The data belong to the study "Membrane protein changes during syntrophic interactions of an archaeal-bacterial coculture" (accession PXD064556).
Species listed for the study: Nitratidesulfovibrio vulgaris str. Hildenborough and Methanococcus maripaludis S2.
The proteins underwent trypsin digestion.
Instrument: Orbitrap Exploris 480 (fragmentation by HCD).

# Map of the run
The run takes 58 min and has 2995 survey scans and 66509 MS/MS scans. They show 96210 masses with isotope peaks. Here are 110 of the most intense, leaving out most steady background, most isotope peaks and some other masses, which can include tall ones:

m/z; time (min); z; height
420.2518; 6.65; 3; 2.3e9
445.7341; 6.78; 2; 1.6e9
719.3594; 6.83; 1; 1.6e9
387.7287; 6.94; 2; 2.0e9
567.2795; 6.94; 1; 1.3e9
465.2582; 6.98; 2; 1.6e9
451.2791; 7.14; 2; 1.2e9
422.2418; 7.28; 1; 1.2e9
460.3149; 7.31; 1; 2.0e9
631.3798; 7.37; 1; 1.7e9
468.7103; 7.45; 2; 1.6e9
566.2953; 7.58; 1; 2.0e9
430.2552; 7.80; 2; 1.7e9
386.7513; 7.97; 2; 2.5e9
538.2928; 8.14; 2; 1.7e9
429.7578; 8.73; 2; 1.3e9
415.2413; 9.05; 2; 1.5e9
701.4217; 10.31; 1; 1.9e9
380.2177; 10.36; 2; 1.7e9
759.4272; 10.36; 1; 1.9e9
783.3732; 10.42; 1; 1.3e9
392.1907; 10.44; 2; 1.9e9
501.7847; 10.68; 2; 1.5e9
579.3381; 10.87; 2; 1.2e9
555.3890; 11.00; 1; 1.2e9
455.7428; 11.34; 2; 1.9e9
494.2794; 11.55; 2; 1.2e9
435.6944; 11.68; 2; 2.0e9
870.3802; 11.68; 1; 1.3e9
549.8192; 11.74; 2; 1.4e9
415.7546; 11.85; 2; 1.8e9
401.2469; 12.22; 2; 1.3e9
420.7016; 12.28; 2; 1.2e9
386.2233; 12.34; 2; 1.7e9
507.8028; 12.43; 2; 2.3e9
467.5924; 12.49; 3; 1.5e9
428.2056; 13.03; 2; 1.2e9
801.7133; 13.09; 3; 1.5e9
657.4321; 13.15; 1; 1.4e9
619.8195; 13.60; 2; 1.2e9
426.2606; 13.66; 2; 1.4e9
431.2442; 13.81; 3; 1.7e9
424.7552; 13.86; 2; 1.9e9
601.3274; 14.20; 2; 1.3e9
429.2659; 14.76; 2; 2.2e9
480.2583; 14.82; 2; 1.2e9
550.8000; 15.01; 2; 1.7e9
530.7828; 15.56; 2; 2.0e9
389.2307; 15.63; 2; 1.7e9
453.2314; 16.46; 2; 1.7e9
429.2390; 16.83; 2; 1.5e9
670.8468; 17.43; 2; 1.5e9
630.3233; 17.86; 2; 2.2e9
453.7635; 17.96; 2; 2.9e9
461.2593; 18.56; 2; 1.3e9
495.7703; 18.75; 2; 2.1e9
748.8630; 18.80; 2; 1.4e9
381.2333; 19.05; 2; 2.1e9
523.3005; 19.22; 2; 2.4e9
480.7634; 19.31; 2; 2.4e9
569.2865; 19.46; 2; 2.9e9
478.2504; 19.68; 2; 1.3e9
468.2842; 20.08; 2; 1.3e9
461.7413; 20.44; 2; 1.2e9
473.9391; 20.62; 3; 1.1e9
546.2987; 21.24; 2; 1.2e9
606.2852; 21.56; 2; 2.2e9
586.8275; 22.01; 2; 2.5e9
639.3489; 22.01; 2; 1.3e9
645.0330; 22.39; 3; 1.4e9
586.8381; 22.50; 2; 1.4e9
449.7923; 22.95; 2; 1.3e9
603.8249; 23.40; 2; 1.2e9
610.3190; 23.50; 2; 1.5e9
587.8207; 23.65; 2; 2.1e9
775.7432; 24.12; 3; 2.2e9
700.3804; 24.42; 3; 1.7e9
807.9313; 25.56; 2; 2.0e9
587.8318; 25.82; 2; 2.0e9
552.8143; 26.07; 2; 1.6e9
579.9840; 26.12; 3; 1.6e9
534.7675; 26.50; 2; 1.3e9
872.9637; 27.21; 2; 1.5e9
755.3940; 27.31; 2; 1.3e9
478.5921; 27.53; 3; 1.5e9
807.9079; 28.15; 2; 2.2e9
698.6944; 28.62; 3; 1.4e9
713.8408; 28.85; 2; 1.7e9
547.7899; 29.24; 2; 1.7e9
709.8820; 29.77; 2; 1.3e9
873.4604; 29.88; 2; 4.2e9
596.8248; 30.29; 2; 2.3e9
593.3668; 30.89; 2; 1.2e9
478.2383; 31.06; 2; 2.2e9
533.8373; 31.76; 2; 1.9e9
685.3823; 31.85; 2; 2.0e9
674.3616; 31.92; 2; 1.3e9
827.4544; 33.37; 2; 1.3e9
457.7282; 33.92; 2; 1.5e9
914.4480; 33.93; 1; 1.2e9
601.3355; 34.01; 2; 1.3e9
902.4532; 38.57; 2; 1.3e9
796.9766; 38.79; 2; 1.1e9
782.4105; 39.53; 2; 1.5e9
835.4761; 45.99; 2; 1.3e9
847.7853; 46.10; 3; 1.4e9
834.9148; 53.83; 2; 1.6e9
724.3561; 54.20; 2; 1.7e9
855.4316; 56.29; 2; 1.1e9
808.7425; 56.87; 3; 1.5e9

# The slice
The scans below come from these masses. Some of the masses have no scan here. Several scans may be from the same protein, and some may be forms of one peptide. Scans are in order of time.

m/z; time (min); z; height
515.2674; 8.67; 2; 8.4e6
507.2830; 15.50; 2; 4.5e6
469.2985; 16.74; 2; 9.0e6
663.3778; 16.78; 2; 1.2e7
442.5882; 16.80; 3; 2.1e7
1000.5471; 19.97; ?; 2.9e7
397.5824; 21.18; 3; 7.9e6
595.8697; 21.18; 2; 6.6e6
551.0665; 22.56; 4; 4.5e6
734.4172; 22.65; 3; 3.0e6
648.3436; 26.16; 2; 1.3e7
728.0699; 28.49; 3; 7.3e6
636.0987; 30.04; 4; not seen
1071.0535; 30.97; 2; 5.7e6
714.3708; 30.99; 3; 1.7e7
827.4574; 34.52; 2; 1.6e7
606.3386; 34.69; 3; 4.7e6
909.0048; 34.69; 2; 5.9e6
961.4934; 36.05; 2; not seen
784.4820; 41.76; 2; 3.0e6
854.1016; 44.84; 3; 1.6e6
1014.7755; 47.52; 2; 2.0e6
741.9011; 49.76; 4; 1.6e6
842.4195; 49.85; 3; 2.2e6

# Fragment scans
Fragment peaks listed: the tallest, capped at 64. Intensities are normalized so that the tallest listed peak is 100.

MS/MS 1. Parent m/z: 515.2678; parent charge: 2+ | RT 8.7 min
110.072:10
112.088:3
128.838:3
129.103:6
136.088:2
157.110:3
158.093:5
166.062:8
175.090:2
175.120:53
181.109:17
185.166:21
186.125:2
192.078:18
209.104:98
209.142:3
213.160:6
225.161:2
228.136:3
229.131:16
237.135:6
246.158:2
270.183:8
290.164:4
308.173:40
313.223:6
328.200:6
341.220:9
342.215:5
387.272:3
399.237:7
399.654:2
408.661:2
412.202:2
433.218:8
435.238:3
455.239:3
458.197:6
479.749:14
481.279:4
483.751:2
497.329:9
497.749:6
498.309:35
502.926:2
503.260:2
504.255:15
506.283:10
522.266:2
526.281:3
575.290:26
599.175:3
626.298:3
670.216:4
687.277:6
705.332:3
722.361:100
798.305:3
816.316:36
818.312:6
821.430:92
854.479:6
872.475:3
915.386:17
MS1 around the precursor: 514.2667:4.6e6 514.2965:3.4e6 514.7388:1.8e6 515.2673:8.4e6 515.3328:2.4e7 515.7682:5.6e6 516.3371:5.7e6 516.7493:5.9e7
Candidate sequences:
1. AHVFAAGSNR, probability 99%
Source protein: Uncharacterized protein (Dvul_1773, A0A0H3A914, Nitratidesulfovibrio vulgaris)
Ion assignments: 175.12 [y1], 433.22 [y4], 504.26 [y5], 575.29 [y6], 722.36 [y7], 821.43 [y8], 479.75 [y9++], 209.10 [b2], 308.17 [b3], 455.24 [b4], 526.28 [b5], 157.11 [y1-H2O], 158.09 [y1-NH3], 705.33 [y7-NH3], 290.16 [b3-H2O], 181.11 [a2], 209.14 [int HV-CO], 237.14 [int HV], 110.07 [imm. H], 112.09 [imm. R-NH3]

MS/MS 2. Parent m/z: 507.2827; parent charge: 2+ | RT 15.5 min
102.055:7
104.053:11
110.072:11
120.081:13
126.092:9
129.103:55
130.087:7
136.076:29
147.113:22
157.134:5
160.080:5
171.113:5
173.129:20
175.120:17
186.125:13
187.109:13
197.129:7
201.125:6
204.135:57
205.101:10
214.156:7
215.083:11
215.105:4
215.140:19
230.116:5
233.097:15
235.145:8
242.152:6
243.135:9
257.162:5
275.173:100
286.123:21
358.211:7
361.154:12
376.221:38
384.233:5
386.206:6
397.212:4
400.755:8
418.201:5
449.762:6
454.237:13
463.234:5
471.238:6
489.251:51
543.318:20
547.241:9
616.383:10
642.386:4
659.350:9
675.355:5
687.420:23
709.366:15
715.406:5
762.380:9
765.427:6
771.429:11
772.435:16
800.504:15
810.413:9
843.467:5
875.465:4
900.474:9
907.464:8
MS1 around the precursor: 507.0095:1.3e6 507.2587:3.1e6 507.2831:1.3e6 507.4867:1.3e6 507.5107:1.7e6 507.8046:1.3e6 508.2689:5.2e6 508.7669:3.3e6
Candidate sequences:
1. IEEVPAVEK, probability 90%
Source protein: Glutamyl-tRNA reductase (hemA, Q6M130, Methanococcus maripaludis)
Ion assignments: 147.11 [y1], 543.32 [y5], 642.39 [y6], 771.43 [y7], 900.47 [y8], 243.14 [b2], 129.10 [y1-H2O], 130.09 [y1-NH3], 215.14 [a2], 102.06 [imm. E]

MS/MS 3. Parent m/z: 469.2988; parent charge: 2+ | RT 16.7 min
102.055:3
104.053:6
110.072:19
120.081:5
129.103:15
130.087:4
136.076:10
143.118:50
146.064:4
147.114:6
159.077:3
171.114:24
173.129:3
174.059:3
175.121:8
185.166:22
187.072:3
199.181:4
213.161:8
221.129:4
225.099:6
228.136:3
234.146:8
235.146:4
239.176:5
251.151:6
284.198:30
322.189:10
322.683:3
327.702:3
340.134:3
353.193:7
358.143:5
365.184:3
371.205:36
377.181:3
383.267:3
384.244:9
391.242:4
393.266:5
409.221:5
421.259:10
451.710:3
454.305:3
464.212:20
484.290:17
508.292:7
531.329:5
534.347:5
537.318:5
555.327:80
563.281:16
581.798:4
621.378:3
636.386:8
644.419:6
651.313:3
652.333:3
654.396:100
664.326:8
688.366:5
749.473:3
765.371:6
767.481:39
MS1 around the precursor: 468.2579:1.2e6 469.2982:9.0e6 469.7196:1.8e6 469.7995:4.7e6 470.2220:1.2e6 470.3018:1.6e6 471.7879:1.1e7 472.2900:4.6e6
Candidate sequences:
1. GLIVAIHSK, probability 99%
Source protein: Replication factor A1 (MMP0122, Q6M0Z6, Methanococcus maripaludis)
Ion assignments: 147.11 [y1], 234.15 [y2], 371.21 [y3], 484.29 [y4], 555.33 [y5], 654.40 [y6], 327.70 [y6++], 767.48 [y7], 384.24 [y7++], 171.11 [b2], 284.20 [b3], 383.27 [b4], 454.31 [b5], 129.10 [y1-H2O], 130.09 [y1-NH3], 353.19 [y3-H2O], 537.32 [y5-H2O], 636.39 [y6-H2O], 749.47 [y7-H2O], 143.12 [a2], 185.17 [int IV-CO], 213.16 [int IV], 225.10 [int HS], 251.15 [int IH], 322.19 [int AIH], 409.22 [int AIHS], 421.26 [int VAIH], 110.07 [imm. H]

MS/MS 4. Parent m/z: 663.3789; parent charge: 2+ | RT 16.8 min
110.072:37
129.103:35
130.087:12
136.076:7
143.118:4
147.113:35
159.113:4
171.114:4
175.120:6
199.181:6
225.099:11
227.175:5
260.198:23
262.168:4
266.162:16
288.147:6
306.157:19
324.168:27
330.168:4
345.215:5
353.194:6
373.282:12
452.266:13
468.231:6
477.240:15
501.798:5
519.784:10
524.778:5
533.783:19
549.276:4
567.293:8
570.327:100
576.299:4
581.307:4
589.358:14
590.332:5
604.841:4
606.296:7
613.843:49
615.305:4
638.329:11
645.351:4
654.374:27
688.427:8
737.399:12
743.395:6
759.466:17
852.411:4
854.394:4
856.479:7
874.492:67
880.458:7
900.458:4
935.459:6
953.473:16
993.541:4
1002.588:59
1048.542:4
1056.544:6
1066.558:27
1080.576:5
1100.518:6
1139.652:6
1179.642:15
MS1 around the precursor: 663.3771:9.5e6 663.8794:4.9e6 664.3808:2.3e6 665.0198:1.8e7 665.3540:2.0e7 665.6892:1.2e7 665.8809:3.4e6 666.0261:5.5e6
Candidate sequences:
1. VSHKDAVSELLK, probability 99%
Source protein: Formylmethanofuran dehydrogenase subunit E (HNP86_001256, A0A7J9NUY0, Methanococcus maripaludis)
Ion assignments: 147.11 [y1], 260.20 [y2], 373.28 [y3], 589.36 [y5], 688.43 [y6], 759.47 [y7], 874.49 [y8], 1002.59 [y9], 501.80 [y9++], 1139.65 [y10], 570.33 [y10++], 613.84 [y11++], 324.17 [b3], 452.27 [b4], 567.29 [b5], 638.33 [b6], 737.40 [b7], 953.47 [b9], 477.24 [b9++], 1066.56 [b10], 533.78 [b10++], 1179.64 [b11], 129.10 [y1-H2O], 130.09 [y1-NH3], 856.48 [y8-H2O], 604.84 [y11-H2O++], 306.16 [b3-H2O], 549.28 [b5-H2O], 935.46 [b9-H2O], 468.23 [b9-H2O++], 1048.54 [b10-H2O], 524.78 [b10-H2O++], 159.11 [a2], 654.37 [p-H2O++], 143.12 [int AV-CO], 171.11 [int AV], 199.18 [int LL-CO], 225.10 [int SH], 227.18 [int LL], 266.16 [int HK], 330.17 [int SEL], 353.19 [int SHK], 110.07 [imm. H]

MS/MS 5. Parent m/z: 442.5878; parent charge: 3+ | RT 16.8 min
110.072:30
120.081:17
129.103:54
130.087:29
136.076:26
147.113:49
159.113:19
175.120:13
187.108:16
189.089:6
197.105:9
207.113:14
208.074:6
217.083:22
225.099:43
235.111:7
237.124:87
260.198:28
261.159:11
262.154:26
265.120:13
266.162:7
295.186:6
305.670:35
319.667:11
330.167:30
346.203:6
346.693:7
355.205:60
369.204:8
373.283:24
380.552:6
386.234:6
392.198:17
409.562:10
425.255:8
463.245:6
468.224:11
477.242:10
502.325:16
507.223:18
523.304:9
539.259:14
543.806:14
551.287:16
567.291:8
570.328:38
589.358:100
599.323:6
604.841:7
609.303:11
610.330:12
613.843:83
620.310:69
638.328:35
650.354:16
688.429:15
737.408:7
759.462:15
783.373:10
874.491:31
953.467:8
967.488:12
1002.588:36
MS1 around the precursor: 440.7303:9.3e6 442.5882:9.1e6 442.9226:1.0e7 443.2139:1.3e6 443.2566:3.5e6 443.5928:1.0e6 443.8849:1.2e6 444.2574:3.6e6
The same neutral mass as scan 4, in a different charge state and at about the same time. Recurring here: that scan's y3, y5, y6, y7, y8, y9, y10++ and y11++.
Candidate sequences:
1. VSHKDAVSELLK, probability 99%
Source protein: Formylmethanofuran dehydrogenase subunit E (HNP86_001256, A0A7J9NUY0, Methanococcus maripaludis)
Ion assignments: 147.11 [y1], 260.20 [y2], 373.28 [y3], 502.33 [y4], 589.36 [y5], 295.19 [y5++], 688.43 [y6], 759.46 [y7], 874.49 [y8], 1002.59 [y9], 570.33 [y10++], 380.55 [y10+++], 613.84 [y11++], 409.56 [y11+++], 187.11 [b2], 567.29 [b5], 638.33 [b6], 319.67 [b6++], 369.20 [b7++], 953.47 [b9], 477.24 [b9++], 129.10 [y1-H2O], 130.09 [y1-NH3], 604.84 [y11-H2O++], 159.11 [a2], 610.33 [a6], 189.09 [int SE-CO], 197.11 [int SH-CO], 217.08 [int SE], 225.10 [int SH], 266.16 [int HK], 330.17 [int SEL], 468.22 [int SHKD], 110.07 [imm. H]
Apparently also in the isolation window: TYLDMNK, charge 2, m/z 442.71; its peaks: 261.16 [y2], 265.12 [b2], 392.20 [y3], 507.22 [y4], 620.31 [y5], 783.37 [y6]

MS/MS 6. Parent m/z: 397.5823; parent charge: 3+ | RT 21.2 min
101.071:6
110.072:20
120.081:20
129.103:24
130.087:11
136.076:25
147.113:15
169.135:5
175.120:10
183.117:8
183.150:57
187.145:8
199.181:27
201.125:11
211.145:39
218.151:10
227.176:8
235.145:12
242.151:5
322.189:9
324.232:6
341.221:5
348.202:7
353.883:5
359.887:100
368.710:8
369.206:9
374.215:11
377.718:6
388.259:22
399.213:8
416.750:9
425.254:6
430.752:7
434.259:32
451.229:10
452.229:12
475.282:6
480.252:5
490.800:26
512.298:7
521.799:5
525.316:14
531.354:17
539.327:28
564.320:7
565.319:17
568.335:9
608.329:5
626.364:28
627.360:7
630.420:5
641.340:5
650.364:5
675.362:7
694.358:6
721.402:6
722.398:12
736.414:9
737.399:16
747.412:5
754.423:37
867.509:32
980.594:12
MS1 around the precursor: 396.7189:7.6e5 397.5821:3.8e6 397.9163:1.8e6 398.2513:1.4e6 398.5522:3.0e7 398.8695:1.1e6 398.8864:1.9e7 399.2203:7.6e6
Candidate sequences:
1. LPLIQTHGLAK, probability 99%
Source protein: Uncharacterized protein (Dvul_1773, A0A0H3A914, Nitratidesulfovibrio vulgaris)
Ion assignments: 147.11 [y1], 218.15 [y2], 388.26 [y4], 525.32 [y5], 626.36 [y6], 754.42 [y7], 377.72 [y7++], 867.51 [y8], 434.26 [y8++], 980.59 [y9], 490.80 [y9++], 539.33 [y10++], 359.89 [y10+++], 211.15 [b2], 324.23 [b3], 430.75 [b8++], 129.10 [y1-H2O], 130.09 [y1-NH3], 201.13 [y2-NH3], 736.41 [y7-H2O], 737.40 [y7-NH3], 368.71 [y7-H2O++], 369.21 [y7-NH3++], 425.25 [y8-H2O++], 183.15 [a2], 199.18 [int LI-CO], 227.18 [int LI], 242.15 [int IQ], 101.07 [imm. Q], 110.07 [imm. H]

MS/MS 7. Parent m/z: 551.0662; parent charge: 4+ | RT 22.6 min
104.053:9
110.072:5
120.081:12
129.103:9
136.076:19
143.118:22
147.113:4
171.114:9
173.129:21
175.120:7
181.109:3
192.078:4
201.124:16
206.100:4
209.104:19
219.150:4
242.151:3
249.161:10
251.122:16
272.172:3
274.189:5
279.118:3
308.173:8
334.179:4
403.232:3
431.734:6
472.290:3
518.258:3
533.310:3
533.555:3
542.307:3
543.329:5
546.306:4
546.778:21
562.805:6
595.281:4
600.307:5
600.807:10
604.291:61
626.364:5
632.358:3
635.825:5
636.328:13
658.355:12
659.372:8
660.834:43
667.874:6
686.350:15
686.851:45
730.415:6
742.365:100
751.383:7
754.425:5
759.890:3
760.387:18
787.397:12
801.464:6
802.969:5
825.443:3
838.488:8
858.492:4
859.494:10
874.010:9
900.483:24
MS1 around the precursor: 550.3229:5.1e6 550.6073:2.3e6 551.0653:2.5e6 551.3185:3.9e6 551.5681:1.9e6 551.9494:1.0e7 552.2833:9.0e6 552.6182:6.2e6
Against scan 6, the neutral mass is about 1010.51 Da heavier. Recurring here: that scan's y1, y6 and y7.
Candidate sequences:
1. AHVFAAGSNRLPLIQTHGLAK, probability 99%
Source protein: Uncharacterized protein (Dvul_1773, A0A0H3A914, Nitratidesulfovibrio vulgaris)
Ion assignments: 147.11 [y1], 626.36 [y6], 754.43 [y7], 802.97 [y15++], 838.49 [y16++], 874.01 [y17++], 533.31 [y20++++], 209.10 [b2], 308.17 [b3], 562.81 [b11++], 667.87 [b13++], 129.10 [y1-H2O], 201.12 [y2-NH3], 636.33 [b7-H2O], 181.11 [a2], 110.07 [imm. H], 120.08 [imm. F]

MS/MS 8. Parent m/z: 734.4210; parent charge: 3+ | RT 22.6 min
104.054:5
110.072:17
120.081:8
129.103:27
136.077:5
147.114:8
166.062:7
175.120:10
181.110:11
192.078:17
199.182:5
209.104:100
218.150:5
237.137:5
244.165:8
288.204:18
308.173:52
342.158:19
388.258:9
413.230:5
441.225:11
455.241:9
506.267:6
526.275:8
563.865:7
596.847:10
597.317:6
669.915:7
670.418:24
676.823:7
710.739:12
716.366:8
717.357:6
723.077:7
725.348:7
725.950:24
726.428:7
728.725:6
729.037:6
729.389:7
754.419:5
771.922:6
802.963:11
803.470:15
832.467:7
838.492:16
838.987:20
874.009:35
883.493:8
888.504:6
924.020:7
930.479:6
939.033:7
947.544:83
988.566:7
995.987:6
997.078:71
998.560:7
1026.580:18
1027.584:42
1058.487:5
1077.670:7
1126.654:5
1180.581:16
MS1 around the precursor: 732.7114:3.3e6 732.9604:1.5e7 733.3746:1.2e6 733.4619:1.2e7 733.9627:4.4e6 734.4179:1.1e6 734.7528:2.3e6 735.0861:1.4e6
Same neutral mass as scan 7, at another charge and at about the same time. Shared peaks include that scan's b2, b3, y1, y7, y15++, y16++ and y17++.
Candidate sequences:
1. AHVFAAGSNRLPLIQTHGLAK, probability 99%
Source protein: Uncharacterized protein (Dvul_1773, A0A0H3A914, Nitratidesulfovibrio vulgaris)
Ion assignments: 147.11 [y1], 218.15 [y2], 388.26 [y4], 754.42 [y7], 802.96 [y15++], 838.49 [y16++], 874.01 [y17++], 947.54 [y18++], 997.08 [y19++], 710.74 [y20+++], 209.10 [b2], 308.17 [b3], 455.24 [b4], 526.28 [b5], 597.32 [b6], 506.27 [b10++], 129.10 [y1-H2O], 939.03 [y18-NH3++], 988.57 [y19-NH3++], 181.11 [a2], 237.14 [int HV], 110.07 [imm. H], 120.08 [imm. F], 803.47 [y15++ iso1], 838.99 [y16++ iso1]

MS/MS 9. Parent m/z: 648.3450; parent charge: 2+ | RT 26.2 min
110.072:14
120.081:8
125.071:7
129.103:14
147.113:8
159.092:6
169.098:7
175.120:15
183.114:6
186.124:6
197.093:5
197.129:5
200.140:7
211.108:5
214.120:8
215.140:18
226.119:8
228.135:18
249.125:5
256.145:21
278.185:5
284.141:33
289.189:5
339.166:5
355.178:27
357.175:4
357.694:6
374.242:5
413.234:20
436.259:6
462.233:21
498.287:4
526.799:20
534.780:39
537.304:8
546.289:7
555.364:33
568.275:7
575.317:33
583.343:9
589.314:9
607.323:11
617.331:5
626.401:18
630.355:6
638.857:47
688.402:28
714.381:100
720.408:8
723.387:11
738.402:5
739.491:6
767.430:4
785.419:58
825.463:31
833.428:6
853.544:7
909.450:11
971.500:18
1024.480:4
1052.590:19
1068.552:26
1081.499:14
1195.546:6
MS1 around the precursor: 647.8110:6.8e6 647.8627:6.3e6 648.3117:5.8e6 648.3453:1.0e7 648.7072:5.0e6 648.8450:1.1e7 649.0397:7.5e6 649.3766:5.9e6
Candidate sequences:
1. INPWAPAGDNIK, probability 99%
Source protein: Formylmethanofuran dehydrogenase subunit E (HNP86_001256, A0A7J9NUY0, Methanococcus maripaludis)
Ion assignments: 147.11 [y1], 374.24 [y3], 546.29 [y5], 617.33 [y6], 714.38 [y7], 357.69 [y7++], 785.42 [y8], 971.50 [y9], 1068.55 [y10], 534.78 [y10++], 228.14 [b2], 129.10 [y1-H2O], 211.11 [b2-NH3], 200.14 [a2], 226.12 [int PAG], 355.18 [int PWA], 568.28 [int PAGDNI], 159.09 [imm. W]
Apparently also in the isolation window: VNGDGEWTFAAK, charge 2, m/z 647.81; its peaks: 214.12 [b2], 289.19 [y3], 436.26 [y4], 537.30 [y5], 723.39 [y6], 909.45 [y8], 1024.48 [y9], 1081.50 [y10], 1195.55 [y11]

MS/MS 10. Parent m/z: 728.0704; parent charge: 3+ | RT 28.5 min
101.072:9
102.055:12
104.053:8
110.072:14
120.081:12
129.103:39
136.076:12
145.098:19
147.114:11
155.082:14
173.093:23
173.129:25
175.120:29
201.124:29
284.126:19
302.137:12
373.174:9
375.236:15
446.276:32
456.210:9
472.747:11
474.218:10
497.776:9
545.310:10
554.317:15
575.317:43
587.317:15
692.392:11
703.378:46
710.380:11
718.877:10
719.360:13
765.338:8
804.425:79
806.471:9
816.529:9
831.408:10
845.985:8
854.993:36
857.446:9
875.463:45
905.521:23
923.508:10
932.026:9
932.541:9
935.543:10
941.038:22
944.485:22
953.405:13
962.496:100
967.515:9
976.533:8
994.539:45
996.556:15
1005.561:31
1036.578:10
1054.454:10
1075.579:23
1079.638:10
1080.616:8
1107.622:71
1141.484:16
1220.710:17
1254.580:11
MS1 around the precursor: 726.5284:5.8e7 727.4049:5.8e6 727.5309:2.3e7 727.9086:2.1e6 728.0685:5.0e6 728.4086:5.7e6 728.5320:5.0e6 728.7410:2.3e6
Candidate sequences:
1. ATEATPRPVALLSATQEASLR, probability 99%
Source protein: Uncharacterized protein (Dvul_1773, A0A0H3A914, Nitratidesulfovibrio vulgaris)
Ion assignments: 175.12 [y1], 375.24 [y3], 446.28 [y4], 575.32 [y5], 703.38 [y6], 804.43 [y7], 875.46 [y8], 962.50 [y9], 1075.58 [y10], 806.47 [y15++], 854.99 [y16++], 905.52 [y17++], 941.04 [y18++], 1005.56 [y19++], 173.09 [b2], 302.14 [b3], 373.17 [b4], 474.22 [b5], 923.51 [b9], 994.54 [b10], 497.78 [b10++], 1107.62 [b11], 554.32 [b11++], 1220.71 [b12], 857.45 [y8-H2O], 944.49 [y9-H2O], 472.75 [y9-H2O++], 845.99 [y16-H2O++], 932.03 [y18-H2O++], 996.56 [y19-H2O++], 155.08 [b2-H2O], 284.13 [b3-H2O], 456.21 [b5-H2O], 976.53 [b10-H2O], 545.31 [b11-H2O++], 145.10 [a2], 173.13 [int LS-CO], 201.12 [int LS], 101.07 [imm. Q], 102.06 [imm. E]

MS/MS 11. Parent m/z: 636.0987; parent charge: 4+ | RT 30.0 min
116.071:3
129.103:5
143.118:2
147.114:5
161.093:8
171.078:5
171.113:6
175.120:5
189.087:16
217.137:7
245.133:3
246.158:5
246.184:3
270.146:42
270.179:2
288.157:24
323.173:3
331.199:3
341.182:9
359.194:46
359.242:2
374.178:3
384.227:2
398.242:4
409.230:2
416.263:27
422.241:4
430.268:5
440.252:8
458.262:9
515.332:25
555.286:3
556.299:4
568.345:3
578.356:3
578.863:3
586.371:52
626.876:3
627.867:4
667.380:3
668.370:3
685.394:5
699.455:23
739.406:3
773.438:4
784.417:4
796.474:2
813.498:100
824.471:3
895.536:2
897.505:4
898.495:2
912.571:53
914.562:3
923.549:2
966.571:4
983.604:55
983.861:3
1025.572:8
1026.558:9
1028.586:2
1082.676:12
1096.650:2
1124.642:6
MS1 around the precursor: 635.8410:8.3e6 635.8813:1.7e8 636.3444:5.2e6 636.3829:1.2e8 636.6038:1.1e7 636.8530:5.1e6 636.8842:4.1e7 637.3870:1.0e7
Candidate sequences: no reliable match
A peptide near this m/z would explain some peaks: STVAVNLAVGLAR, charge 2, m/z 635.88; its peaks: 175.12 [y1], 189.09 [b2], 246.16 [y2], 288.16 [b3], 359.19 [b4], 359.24 [y3], 416.26 [y4], 458.26 [b5], 515.33 [y5], 586.37 [y6], 699.46 [y7], 813.50 [y8], 983.60 [y10]

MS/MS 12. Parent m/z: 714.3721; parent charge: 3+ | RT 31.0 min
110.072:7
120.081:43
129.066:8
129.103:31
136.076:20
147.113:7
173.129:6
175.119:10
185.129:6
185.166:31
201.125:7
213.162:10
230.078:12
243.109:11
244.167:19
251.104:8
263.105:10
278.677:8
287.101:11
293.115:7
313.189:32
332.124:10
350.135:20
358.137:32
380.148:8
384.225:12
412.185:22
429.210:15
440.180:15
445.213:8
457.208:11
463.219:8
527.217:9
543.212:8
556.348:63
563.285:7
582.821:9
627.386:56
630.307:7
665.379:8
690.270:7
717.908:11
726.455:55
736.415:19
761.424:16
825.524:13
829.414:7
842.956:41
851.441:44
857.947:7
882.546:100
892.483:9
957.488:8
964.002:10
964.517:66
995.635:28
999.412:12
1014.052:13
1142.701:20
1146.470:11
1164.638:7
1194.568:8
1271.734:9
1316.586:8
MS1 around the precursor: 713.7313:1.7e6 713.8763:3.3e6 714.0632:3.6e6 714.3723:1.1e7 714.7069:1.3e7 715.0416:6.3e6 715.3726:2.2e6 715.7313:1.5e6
Candidate sequences:
1. AGNDVYSYEFIGVVAPSKPK, probability 99%
Source protein: Formylmethanofuran dehydrogenase subunit E (HNP86_001256, A0A7J9NUY0, Methanococcus maripaludis)
Ion assignments: 147.11 [y1], 244.17 [y2], 556.35 [y5], 278.68 [y5++], 627.39 [y6], 726.46 [y7], 825.52 [y8], 882.55 [y9], 995.64 [y10], 1142.70 [y11], 1271.73 [y12], 717.91 [y13++], 761.42 [y14++], 842.96 [y15++], 892.48 [y16++], 129.07 [b2], 243.11 [b3], 358.14 [b4], 457.21 [b5], 999.41 [b9], 1146.47 [b10], 1316.59 [b12], 129.10 [y1-H2O], 440.18 [b5-NH3], 690.27 [b7-NH3], 429.21 [a5], 230.08 [int ND], 251.10 [int YS], 287.10 [int GND], 293.12 [int YE], 313.19 [int PSK], 380.15 [int SYE], 384.23 [int APSK], 527.22 [int SYEF], 543.21 [int YSYE], 120.08 [imm. F], 136.08 [imm. Y]

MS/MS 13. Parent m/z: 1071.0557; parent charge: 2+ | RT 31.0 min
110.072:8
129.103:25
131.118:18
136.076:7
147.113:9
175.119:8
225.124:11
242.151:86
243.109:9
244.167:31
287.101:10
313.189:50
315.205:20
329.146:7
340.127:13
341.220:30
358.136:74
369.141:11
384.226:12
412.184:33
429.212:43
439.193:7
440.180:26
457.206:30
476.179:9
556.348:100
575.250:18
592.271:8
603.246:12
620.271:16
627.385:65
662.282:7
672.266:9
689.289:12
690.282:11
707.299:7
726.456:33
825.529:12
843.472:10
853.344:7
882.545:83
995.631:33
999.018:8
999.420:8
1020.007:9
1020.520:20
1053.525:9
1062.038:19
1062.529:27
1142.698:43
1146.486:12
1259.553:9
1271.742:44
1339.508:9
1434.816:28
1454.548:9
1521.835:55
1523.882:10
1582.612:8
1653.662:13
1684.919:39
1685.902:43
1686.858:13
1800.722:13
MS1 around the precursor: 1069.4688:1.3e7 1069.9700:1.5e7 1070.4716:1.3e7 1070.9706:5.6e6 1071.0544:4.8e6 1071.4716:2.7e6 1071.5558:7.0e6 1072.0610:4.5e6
Same neutral mass as scan 12, at another charge and at about the same time. The peaks in common include scan 12's y5, y6, y7, y8, y9, y10, y11 and y12.
Candidate sequences:
1. AGNDVYSYEFIGVVAPSKPK, probability 99%
Source protein: Formylmethanofuran dehydrogenase subunit E (HNP86_001256, A0A7J9NUY0, Methanococcus maripaludis)
Ion assignments: 147.11 [y1], 244.17 [y2], 556.35 [y5], 627.39 [y6], 726.46 [y7], 825.53 [y8], 882.55 [y9], 995.63 [y10], 1142.70 [y11], 1271.74 [y12], 1434.82 [y13], 1521.84 [y14], 1684.92 [y15], 243.11 [b3], 358.14 [b4], 457.21 [b5], 620.27 [b6], 707.30 [b7], 999.42 [b9], 1146.49 [b10], 1259.55 [b11], 129.10 [y1-H2O], 340.13 [b4-H2O], 439.19 [b5-H2O], 440.18 [b5-NH3], 603.25 [b6-NH3], 689.29 [b7-H2O], 690.28 [b7-NH3], 853.34 [b8-NH3], 429.21 [a5], 592.27 [a6], 1062.04 [p-H2O++], 1062.53 [p-NH3++], 287.10 [int GND], 313.19 [int PSK], 329.15 [int NDV], 384.23 [int APSK], 136.08 [imm. Y]

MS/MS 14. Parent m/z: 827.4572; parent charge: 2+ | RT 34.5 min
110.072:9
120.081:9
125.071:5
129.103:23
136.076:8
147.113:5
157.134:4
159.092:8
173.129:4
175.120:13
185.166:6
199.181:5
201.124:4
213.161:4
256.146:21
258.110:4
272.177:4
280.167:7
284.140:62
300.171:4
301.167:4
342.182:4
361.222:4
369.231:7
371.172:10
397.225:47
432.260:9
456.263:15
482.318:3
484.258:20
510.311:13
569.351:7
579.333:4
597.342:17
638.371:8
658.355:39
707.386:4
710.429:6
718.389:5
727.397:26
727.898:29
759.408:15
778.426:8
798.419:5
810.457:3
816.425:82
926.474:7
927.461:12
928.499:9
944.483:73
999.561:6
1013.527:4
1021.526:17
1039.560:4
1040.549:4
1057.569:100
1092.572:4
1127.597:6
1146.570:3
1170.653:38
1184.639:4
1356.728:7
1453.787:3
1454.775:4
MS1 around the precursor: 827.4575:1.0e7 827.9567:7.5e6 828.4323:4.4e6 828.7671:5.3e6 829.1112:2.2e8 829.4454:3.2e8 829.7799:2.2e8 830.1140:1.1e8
Candidate sequences:
1. LSPWILQGTPEASVR, probability 99%
Source protein: Uncharacterized protein (Dvul_1773, A0A0H3A914, Nitratidesulfovibrio vulgaris)
Ion assignments: 175.12 [y1], 361.22 [y3], 432.26 [y4], 658.36 [y6], 759.41 [y7], 816.43 [y8], 944.48 [y9], 1057.57 [y10], 1170.65 [y11], 1356.73 [y12], 1453.79 [y13], 727.40 [y13++], 201.12 [b2], 484.26 [b4], 597.34 [b5], 710.43 [b6], 798.42 [y8-H2O], 926.47 [y9-H2O], 927.46 [y9-NH3], 1039.56 [y10-H2O], 1040.55 [y10-NH3], 718.39 [y13-H2O++], 280.17 [b3-H2O], 579.33 [b5-H2O], 173.13 [a2], 456.26 [a4], 569.35 [a5], 256.15 [int PW-CO], 272.18 [int WI-CO], 284.14 [int PW], 300.17 [int WI], 371.17 [int SPW], 397.23 [int PWI], 510.31 [int PWIL], 638.37 [int PWILQ], 159.09 [imm. W], 727.90 [y13++ iso1]

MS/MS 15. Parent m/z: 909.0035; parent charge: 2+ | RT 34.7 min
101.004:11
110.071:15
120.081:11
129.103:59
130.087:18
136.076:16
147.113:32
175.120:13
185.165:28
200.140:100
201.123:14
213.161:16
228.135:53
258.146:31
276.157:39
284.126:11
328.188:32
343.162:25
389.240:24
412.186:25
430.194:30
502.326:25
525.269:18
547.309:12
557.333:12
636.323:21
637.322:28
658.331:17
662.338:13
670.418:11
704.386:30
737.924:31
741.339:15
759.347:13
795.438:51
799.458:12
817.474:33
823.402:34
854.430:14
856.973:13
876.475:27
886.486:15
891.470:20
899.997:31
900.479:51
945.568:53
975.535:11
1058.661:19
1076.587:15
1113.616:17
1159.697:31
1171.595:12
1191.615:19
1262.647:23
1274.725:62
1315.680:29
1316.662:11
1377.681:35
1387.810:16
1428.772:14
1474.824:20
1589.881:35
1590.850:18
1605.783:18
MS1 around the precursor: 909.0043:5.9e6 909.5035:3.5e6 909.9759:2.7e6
Candidate sequences:
1. NIDSIDTIKLSDIIEK, probability 99%
Source protein: Replication factor A1 (MMP0122, Q6M0Z6, Methanococcus maripaludis)
Ion assignments: 147.11 [y1], 276.16 [y2], 389.24 [y3], 502.33 [y4], 704.39 [y6], 817.47 [y7], 945.57 [y8], 1058.66 [y9], 1159.70 [y10], 1274.73 [y11], 1387.81 [y12], 1474.82 [y13], 737.92 [y13++], 1589.88 [y14], 795.44 [y14++], 228.14 [b2], 343.16 [b3], 430.19 [b4], 759.35 [b7], 1113.62 [b10], 1315.68 [b12], 1428.77 [b13], 129.10 [y1-H2O], 130.09 [y1-NH3], 258.15 [y2-H2O], 799.46 [y7-H2O], 412.19 [b4-H2O], 525.27 [b5-H2O], 741.34 [b7-H2O], 854.43 [b8-H2O], 200.14 [a2], 900.00 [p-H2O++], 900.48 [p-NH3++], 201.12 [int SI]
Apparently also in the isolation window: IVDIDADTVTLDLGETK, charge 2, m/z 909.48; its peaks: 213.16 [b2], 328.19 [b3], 547.31 [y5], 662.34 [y6], 876.48 [y8], 975.54 [y9], 1076.59 [y10], 1191.62 [y11], 1262.65 [y12], 1377.68 [y13], 1605.78 [y15]

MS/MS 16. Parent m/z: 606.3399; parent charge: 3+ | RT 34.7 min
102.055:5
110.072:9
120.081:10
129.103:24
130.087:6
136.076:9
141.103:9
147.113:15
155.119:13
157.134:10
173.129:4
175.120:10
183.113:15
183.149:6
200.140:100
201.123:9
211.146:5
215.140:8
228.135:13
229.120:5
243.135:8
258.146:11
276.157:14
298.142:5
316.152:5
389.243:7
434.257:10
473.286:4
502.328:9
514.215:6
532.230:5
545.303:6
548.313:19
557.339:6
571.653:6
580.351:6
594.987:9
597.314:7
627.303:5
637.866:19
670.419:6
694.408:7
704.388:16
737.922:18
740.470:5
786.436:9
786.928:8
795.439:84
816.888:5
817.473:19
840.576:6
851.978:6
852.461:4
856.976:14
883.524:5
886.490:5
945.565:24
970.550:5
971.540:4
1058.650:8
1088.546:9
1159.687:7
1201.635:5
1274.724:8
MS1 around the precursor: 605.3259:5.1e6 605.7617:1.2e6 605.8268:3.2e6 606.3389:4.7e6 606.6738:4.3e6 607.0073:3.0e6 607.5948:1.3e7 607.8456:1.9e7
The same neutral mass as scan 15, at another charge and at about the same time. Shared peaks include scan 15's y6, y7, y8, y9, y10, y11, y13++ and y14++.
Candidate sequences:
1. NIDSIDTIKLSDIIEK, probability 99%
Source protein: Replication factor A1 (MMP0122, Q6M0Z6, Methanococcus maripaludis)
Ion assignments: 147.11 [y1], 276.16 [y2], 389.24 [y3], 502.33 [y4], 704.39 [y6], 817.47 [y7], 945.57 [y8], 473.29 [y8++], 1058.65 [y9], 1159.69 [y10], 580.35 [y10++], 1274.72 [y11], 637.87 [y11++], 694.41 [y12++], 737.92 [y13++], 795.44 [y14++], 851.98 [y15++], 228.14 [b2], 129.10 [y1-H2O], 130.09 [y1-NH3], 258.15 [y2-H2O], 786.44 [y14-H2O++], 786.93 [y14-NH3++], 548.31 [b10-H2O++], 200.14 [a2], 173.13 [int SI-CO], 183.11 [int SI-H2O], 201.12 [int SI], 215.14 [int TI], 229.12 [int ID], 243.14 [int IE], 298.14 [int IDS-H2O], 316.15 [int IDS], 102.06 [imm. E]

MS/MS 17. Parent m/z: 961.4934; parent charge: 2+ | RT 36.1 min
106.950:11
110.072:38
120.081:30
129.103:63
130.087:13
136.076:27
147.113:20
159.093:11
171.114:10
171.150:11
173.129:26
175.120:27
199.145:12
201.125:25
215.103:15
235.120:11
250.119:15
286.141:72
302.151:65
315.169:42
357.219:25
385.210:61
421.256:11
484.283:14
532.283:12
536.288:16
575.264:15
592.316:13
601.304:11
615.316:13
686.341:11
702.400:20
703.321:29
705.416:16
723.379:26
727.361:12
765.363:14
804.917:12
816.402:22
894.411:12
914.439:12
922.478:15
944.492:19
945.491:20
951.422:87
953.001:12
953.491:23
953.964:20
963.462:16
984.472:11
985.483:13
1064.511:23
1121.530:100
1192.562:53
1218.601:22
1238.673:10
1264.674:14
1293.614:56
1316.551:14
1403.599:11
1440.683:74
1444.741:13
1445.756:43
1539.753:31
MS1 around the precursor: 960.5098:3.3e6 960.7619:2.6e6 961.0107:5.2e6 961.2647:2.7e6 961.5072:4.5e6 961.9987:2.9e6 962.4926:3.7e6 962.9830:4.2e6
Candidate sequences:
1. TVNYPLLHAWYMNTAK, probability 90%
Source protein: Formylmethanofuran dehydrogenase subunit E (HNP86_001256, A0A7J9NUY0, Methanococcus maripaludis)
Ion assignments: 147.11 [y1], 984.47 [y8], 1121.53 [y9], 1444.74 [y12], 201.13 [b2], 315.17 [b3], 129.10 [y1-H2O], 130.09 [y1-NH3], 173.13 [a2], 110.07 [imm. H], 136.08 [imm. Y], 159.09 [imm. W], 985.48 [y8 iso1]

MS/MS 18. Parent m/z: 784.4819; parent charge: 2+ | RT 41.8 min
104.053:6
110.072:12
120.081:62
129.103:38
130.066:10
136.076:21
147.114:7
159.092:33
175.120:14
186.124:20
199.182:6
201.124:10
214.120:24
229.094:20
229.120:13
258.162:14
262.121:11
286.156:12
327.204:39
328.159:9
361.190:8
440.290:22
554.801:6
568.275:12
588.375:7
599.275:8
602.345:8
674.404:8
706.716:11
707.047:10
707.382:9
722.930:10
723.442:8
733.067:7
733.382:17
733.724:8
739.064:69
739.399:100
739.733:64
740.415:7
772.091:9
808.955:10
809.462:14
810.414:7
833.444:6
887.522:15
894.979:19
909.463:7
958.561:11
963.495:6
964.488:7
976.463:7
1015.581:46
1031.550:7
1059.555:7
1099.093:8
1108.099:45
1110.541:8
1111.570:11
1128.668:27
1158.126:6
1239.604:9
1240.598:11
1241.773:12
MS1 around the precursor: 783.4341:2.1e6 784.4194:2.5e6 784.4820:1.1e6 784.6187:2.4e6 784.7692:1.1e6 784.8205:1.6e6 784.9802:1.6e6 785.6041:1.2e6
Candidate sequences:
1. NVLLIGAGEIGTLVAK, probability 99%
Source protein: Glutamyl-tRNA reductase (hemA, Q6M130, Methanococcus maripaludis)
Ion assignments: 147.11 [y1], 588.38 [y6], 887.52 [y9], 958.56 [y10], 1015.58 [y11], 1128.67 [y12], 214.12 [b2], 327.20 [b3], 440.29 [b4], 129.10 [y1-H2O], 201.12 [y2-NH3], 186.12 [a2]

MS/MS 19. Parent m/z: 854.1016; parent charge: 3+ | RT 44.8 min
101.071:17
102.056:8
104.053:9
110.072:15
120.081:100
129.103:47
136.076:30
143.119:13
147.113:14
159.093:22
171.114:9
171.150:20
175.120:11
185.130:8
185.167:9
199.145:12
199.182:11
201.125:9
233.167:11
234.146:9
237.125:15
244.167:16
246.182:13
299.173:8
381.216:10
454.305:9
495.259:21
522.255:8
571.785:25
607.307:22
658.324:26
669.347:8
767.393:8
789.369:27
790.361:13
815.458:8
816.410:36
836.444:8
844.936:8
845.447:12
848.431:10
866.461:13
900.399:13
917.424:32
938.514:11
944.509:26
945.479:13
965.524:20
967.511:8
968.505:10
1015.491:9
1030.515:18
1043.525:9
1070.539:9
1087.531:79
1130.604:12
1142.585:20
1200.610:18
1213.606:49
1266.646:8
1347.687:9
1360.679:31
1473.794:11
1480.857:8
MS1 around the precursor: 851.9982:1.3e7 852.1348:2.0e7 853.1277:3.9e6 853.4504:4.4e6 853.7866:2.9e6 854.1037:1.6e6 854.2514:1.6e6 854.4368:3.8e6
Candidate sequences:
1. VVEFHGFPTAGAFIGIQMYNFSK, probability 99%
Source protein: Formylmethanofuran dehydrogenase subunit E (HNP86_001256, A0A7J9NUY0, Methanococcus maripaludis)
Ion assignments: 147.11 [y1], 234.15 [y2], 381.22 [y3], 495.26 [y4], 658.32 [y5], 789.37 [y6], 917.42 [y7], 1030.52 [y8], 1087.53 [y9], 1200.61 [y10], 1347.69 [y11], 1043.53 [y19++], 199.15 [b2], 669.35 [b6], 816.41 [b7], 571.79 [b11++], 1213.61 [b12], 607.31 [b12++], 1360.68 [b13], 129.10 [y1-H2O], 900.40 [y7-NH3], 171.15 [a2], 848.43 [p-NH3+++], 143.12 [int IG-CO], 171.11 [int IG], 299.17 [int GIQ], 101.07 [imm. Q], 102.06 [imm. E], 104.05 [imm. M], 110.07 [imm. H], 120.08 [imm. F], 136.08 [imm. Y]

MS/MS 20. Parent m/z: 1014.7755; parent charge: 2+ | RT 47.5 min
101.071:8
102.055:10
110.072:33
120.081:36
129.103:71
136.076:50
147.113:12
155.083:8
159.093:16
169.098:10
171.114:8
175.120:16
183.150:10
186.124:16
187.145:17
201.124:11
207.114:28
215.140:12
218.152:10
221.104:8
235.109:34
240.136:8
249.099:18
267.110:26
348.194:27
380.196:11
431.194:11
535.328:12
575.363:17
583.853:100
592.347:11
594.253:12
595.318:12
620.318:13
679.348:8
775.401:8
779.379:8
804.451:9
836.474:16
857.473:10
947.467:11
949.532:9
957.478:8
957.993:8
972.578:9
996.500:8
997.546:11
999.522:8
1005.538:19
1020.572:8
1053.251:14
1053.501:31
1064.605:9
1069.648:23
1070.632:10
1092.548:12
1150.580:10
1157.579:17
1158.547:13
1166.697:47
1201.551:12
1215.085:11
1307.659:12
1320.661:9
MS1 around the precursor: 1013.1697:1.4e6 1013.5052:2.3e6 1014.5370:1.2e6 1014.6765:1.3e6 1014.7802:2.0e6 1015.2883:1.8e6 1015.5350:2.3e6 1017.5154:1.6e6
Candidate sequences: unknown

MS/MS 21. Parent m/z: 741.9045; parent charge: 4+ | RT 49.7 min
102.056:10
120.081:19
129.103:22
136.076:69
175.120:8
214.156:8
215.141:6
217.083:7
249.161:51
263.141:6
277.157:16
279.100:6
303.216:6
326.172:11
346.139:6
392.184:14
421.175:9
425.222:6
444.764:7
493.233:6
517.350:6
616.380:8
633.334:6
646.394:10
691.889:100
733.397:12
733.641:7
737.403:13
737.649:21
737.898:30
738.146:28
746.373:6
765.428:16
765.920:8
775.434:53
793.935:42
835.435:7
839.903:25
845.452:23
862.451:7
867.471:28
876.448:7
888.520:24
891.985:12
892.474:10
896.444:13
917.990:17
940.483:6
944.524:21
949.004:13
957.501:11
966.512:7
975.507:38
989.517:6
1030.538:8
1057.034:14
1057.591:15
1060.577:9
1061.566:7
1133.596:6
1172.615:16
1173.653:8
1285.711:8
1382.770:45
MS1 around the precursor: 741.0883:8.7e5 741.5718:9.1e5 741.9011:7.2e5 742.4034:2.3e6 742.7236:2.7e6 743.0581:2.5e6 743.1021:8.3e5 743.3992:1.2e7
Candidate sequences:
1. QIEKINVEEVLKDFNNYIEEIRTK, probability 90%
Source protein: Glutamyl-tRNA reductase (hemA, Q6M130, Methanococcus maripaludis)
Ion assignments: 517.35 [y4], 646.39 [y5], 775.43 [y6], 888.52 [y7], 444.76 [y7++], 835.44 [y13++], 891.99 [y14++], 957.50 [b16++], 129.10 [y1-H2O], 949.00 [b16-NH3++], 1030.54 [b17-NH3++], 214.16 [a2], 737.40 [p-H2O++++], 737.65 [p-NH3++++], 102.06 [imm. E], 120.08 [imm. F], 136.08 [imm. Y], 737.90 [p-NH3++++ iso1], 738.15 [p-NH3++++ iso2]
Apparently also in the isolation window: LYDTFGFPLDIVNDIAEKR, charge 3, m/z 742.72; its peaks: 175.12 [y1], 277.16 [b2], 303.22 [y2], 392.18 [b3], 493.23 [b4], 616.38 [y5], 845.45 [y7], 944.52 [y8], 1285.71 [y11], 1382.77 [y12]

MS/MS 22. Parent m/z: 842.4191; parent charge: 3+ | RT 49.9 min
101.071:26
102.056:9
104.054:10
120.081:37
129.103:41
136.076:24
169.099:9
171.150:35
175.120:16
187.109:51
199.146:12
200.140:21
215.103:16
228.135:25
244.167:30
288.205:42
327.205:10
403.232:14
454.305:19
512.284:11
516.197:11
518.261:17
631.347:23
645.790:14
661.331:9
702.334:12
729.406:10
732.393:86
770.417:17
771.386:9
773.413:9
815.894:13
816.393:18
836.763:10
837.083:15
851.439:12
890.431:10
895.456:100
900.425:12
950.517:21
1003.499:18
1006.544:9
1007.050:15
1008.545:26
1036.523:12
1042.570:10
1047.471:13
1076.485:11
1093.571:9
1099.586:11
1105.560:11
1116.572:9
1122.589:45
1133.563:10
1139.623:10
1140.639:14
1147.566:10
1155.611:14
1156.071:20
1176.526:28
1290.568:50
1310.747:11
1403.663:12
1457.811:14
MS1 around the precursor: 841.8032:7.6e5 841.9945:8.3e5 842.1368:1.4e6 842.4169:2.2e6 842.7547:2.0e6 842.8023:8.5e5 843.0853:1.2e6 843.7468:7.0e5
Candidate sequences:
1. DVDDAVREFENINLYTIDDLR, probability 99%
Source protein: Glutamyl-tRNA reductase (hemA, Q6M130, Methanococcus maripaludis)
Ion assignments: 175.12 [y1], 288.21 [y2], 403.23 [y3], 518.26 [y4], 631.35 [y5], 732.39 [y6], 895.46 [y7], 1008.55 [y8], 1122.59 [y9], 1156.07 [y19++], 215.10 [b2], 516.20 [b5], 1047.47 [b9], 1176.53 [b10], 1290.57 [b11], 645.79 [b11++], 1403.66 [b12], 702.33 [b12++], 815.89 [b14++], 1105.56 [y9-NH3], 1147.57 [y19-NH3++], 187.11 [a2], 200.14 [int NI-CO], 228.14 [int NI], 102.06 [imm. E], 120.08 [imm. F], 136.08 [imm. Y], 816.39 [b14++ iso1]

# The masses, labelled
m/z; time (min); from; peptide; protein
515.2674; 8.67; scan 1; AHVFAAGSNR; Uncharacterized protein (A0A0H3A914)
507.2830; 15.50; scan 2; IEEVPAVEK; hemA
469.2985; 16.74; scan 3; GLIVAIHSK; Replication factor A1 (Q6M0Z6)
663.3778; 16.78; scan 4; VSHKDAVSELLK; Formylmethanofuran dehydrogenase subunit E (A0A7J9NUY0)
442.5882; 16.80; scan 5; VSHKDAVSELLK; Formylmethanofuran dehydrogenase subunit E (A0A7J9NUY0)
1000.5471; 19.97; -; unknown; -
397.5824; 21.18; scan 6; LPLIQTHGLAK; Uncharacterized protein (A0A0H3A914)
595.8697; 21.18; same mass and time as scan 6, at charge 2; LPLIQTHGLAK; Uncharacterized protein (A0A0H3A914)
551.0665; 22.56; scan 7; AHVFAAGSNRLPLIQTHGLAK; Uncharacterized protein (A0A0H3A914)
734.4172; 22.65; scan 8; AHVFAAGSNRLPLIQTHGLAK; Uncharacterized protein (A0A0H3A914)
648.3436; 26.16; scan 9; INPWAPAGDNIK; Formylmethanofuran dehydrogenase subunit E (A0A7J9NUY0)
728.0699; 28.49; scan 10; ATEATPRPVALLSATQEASLR; Uncharacterized protein (A0A0H3A914)
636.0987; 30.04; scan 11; unknown; -
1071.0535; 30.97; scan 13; AGNDVYSYEFIGVVAPSKPK; Formylmethanofuran dehydrogenase subunit E (A0A7J9NUY0)
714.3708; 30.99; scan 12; AGNDVYSYEFIGVVAPSKPK; Formylmethanofuran dehydrogenase subunit E (A0A7J9NUY0)
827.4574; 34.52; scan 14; LSPWILQGTPEASVR; Uncharacterized protein (A0A0H3A914)
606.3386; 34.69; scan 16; NIDSIDTIKLSDIIEK; Replication factor A1 (Q6M0Z6)
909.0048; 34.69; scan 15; NIDSIDTIKLSDIIEK; Replication factor A1 (Q6M0Z6)
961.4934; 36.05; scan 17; TVNYPLLHAWYMNTAK; Formylmethanofuran dehydrogenase subunit E (A0A7J9NUY0)
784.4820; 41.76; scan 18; NVLLIGAGEIGTLVAK; hemA
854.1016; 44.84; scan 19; VVEFHGFPTAGAFIGIQMYNFSK; Formylmethanofuran dehydrogenase subunit E (A0A7J9NUY0)
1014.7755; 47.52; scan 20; unknown; -
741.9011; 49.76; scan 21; QIEKINVEEVLKDFNNYIEEIRTK; hemA
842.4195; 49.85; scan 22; DVDDAVREFENINLYTIDDLR; hemA

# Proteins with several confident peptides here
- Scans 1, 6, 7, 8, 10 and 14: 5 peptides of Uncharacterized protein (Dvul_1773, A0A0H3A914, Nitratidesulfovibrio vulgaris). These scans cover residues 154-168, 227-247 and 255-275 of its 315 residues.
- Scans 2, 18, 21 and 22: 4 peptides of Glutamyl-tRNA reductase (hemA, Q6M130, Methanococcus maripaludis). These scans cover residues 159-174, 253-273, 284-292 and 304-327 of its 382 residues.
- Scans 3, 15 and 16: 2 peptides of Replication factor A1 (MMP0122, Q6M0Z6, Methanococcus maripaludis). These scans cover residues 26-41 and 165-173 of its 302 residues.
- Scans 4, 5, 9, 12, 13, 17 and 19: 5 peptides of Formylmethanofuran dehydrogenase subunit E (HNP86_001256, A0A7J9NUY0, Methanococcus maripaludis). These scans cover residues 23-45, 95-106 and 117-164 of its 191 residues.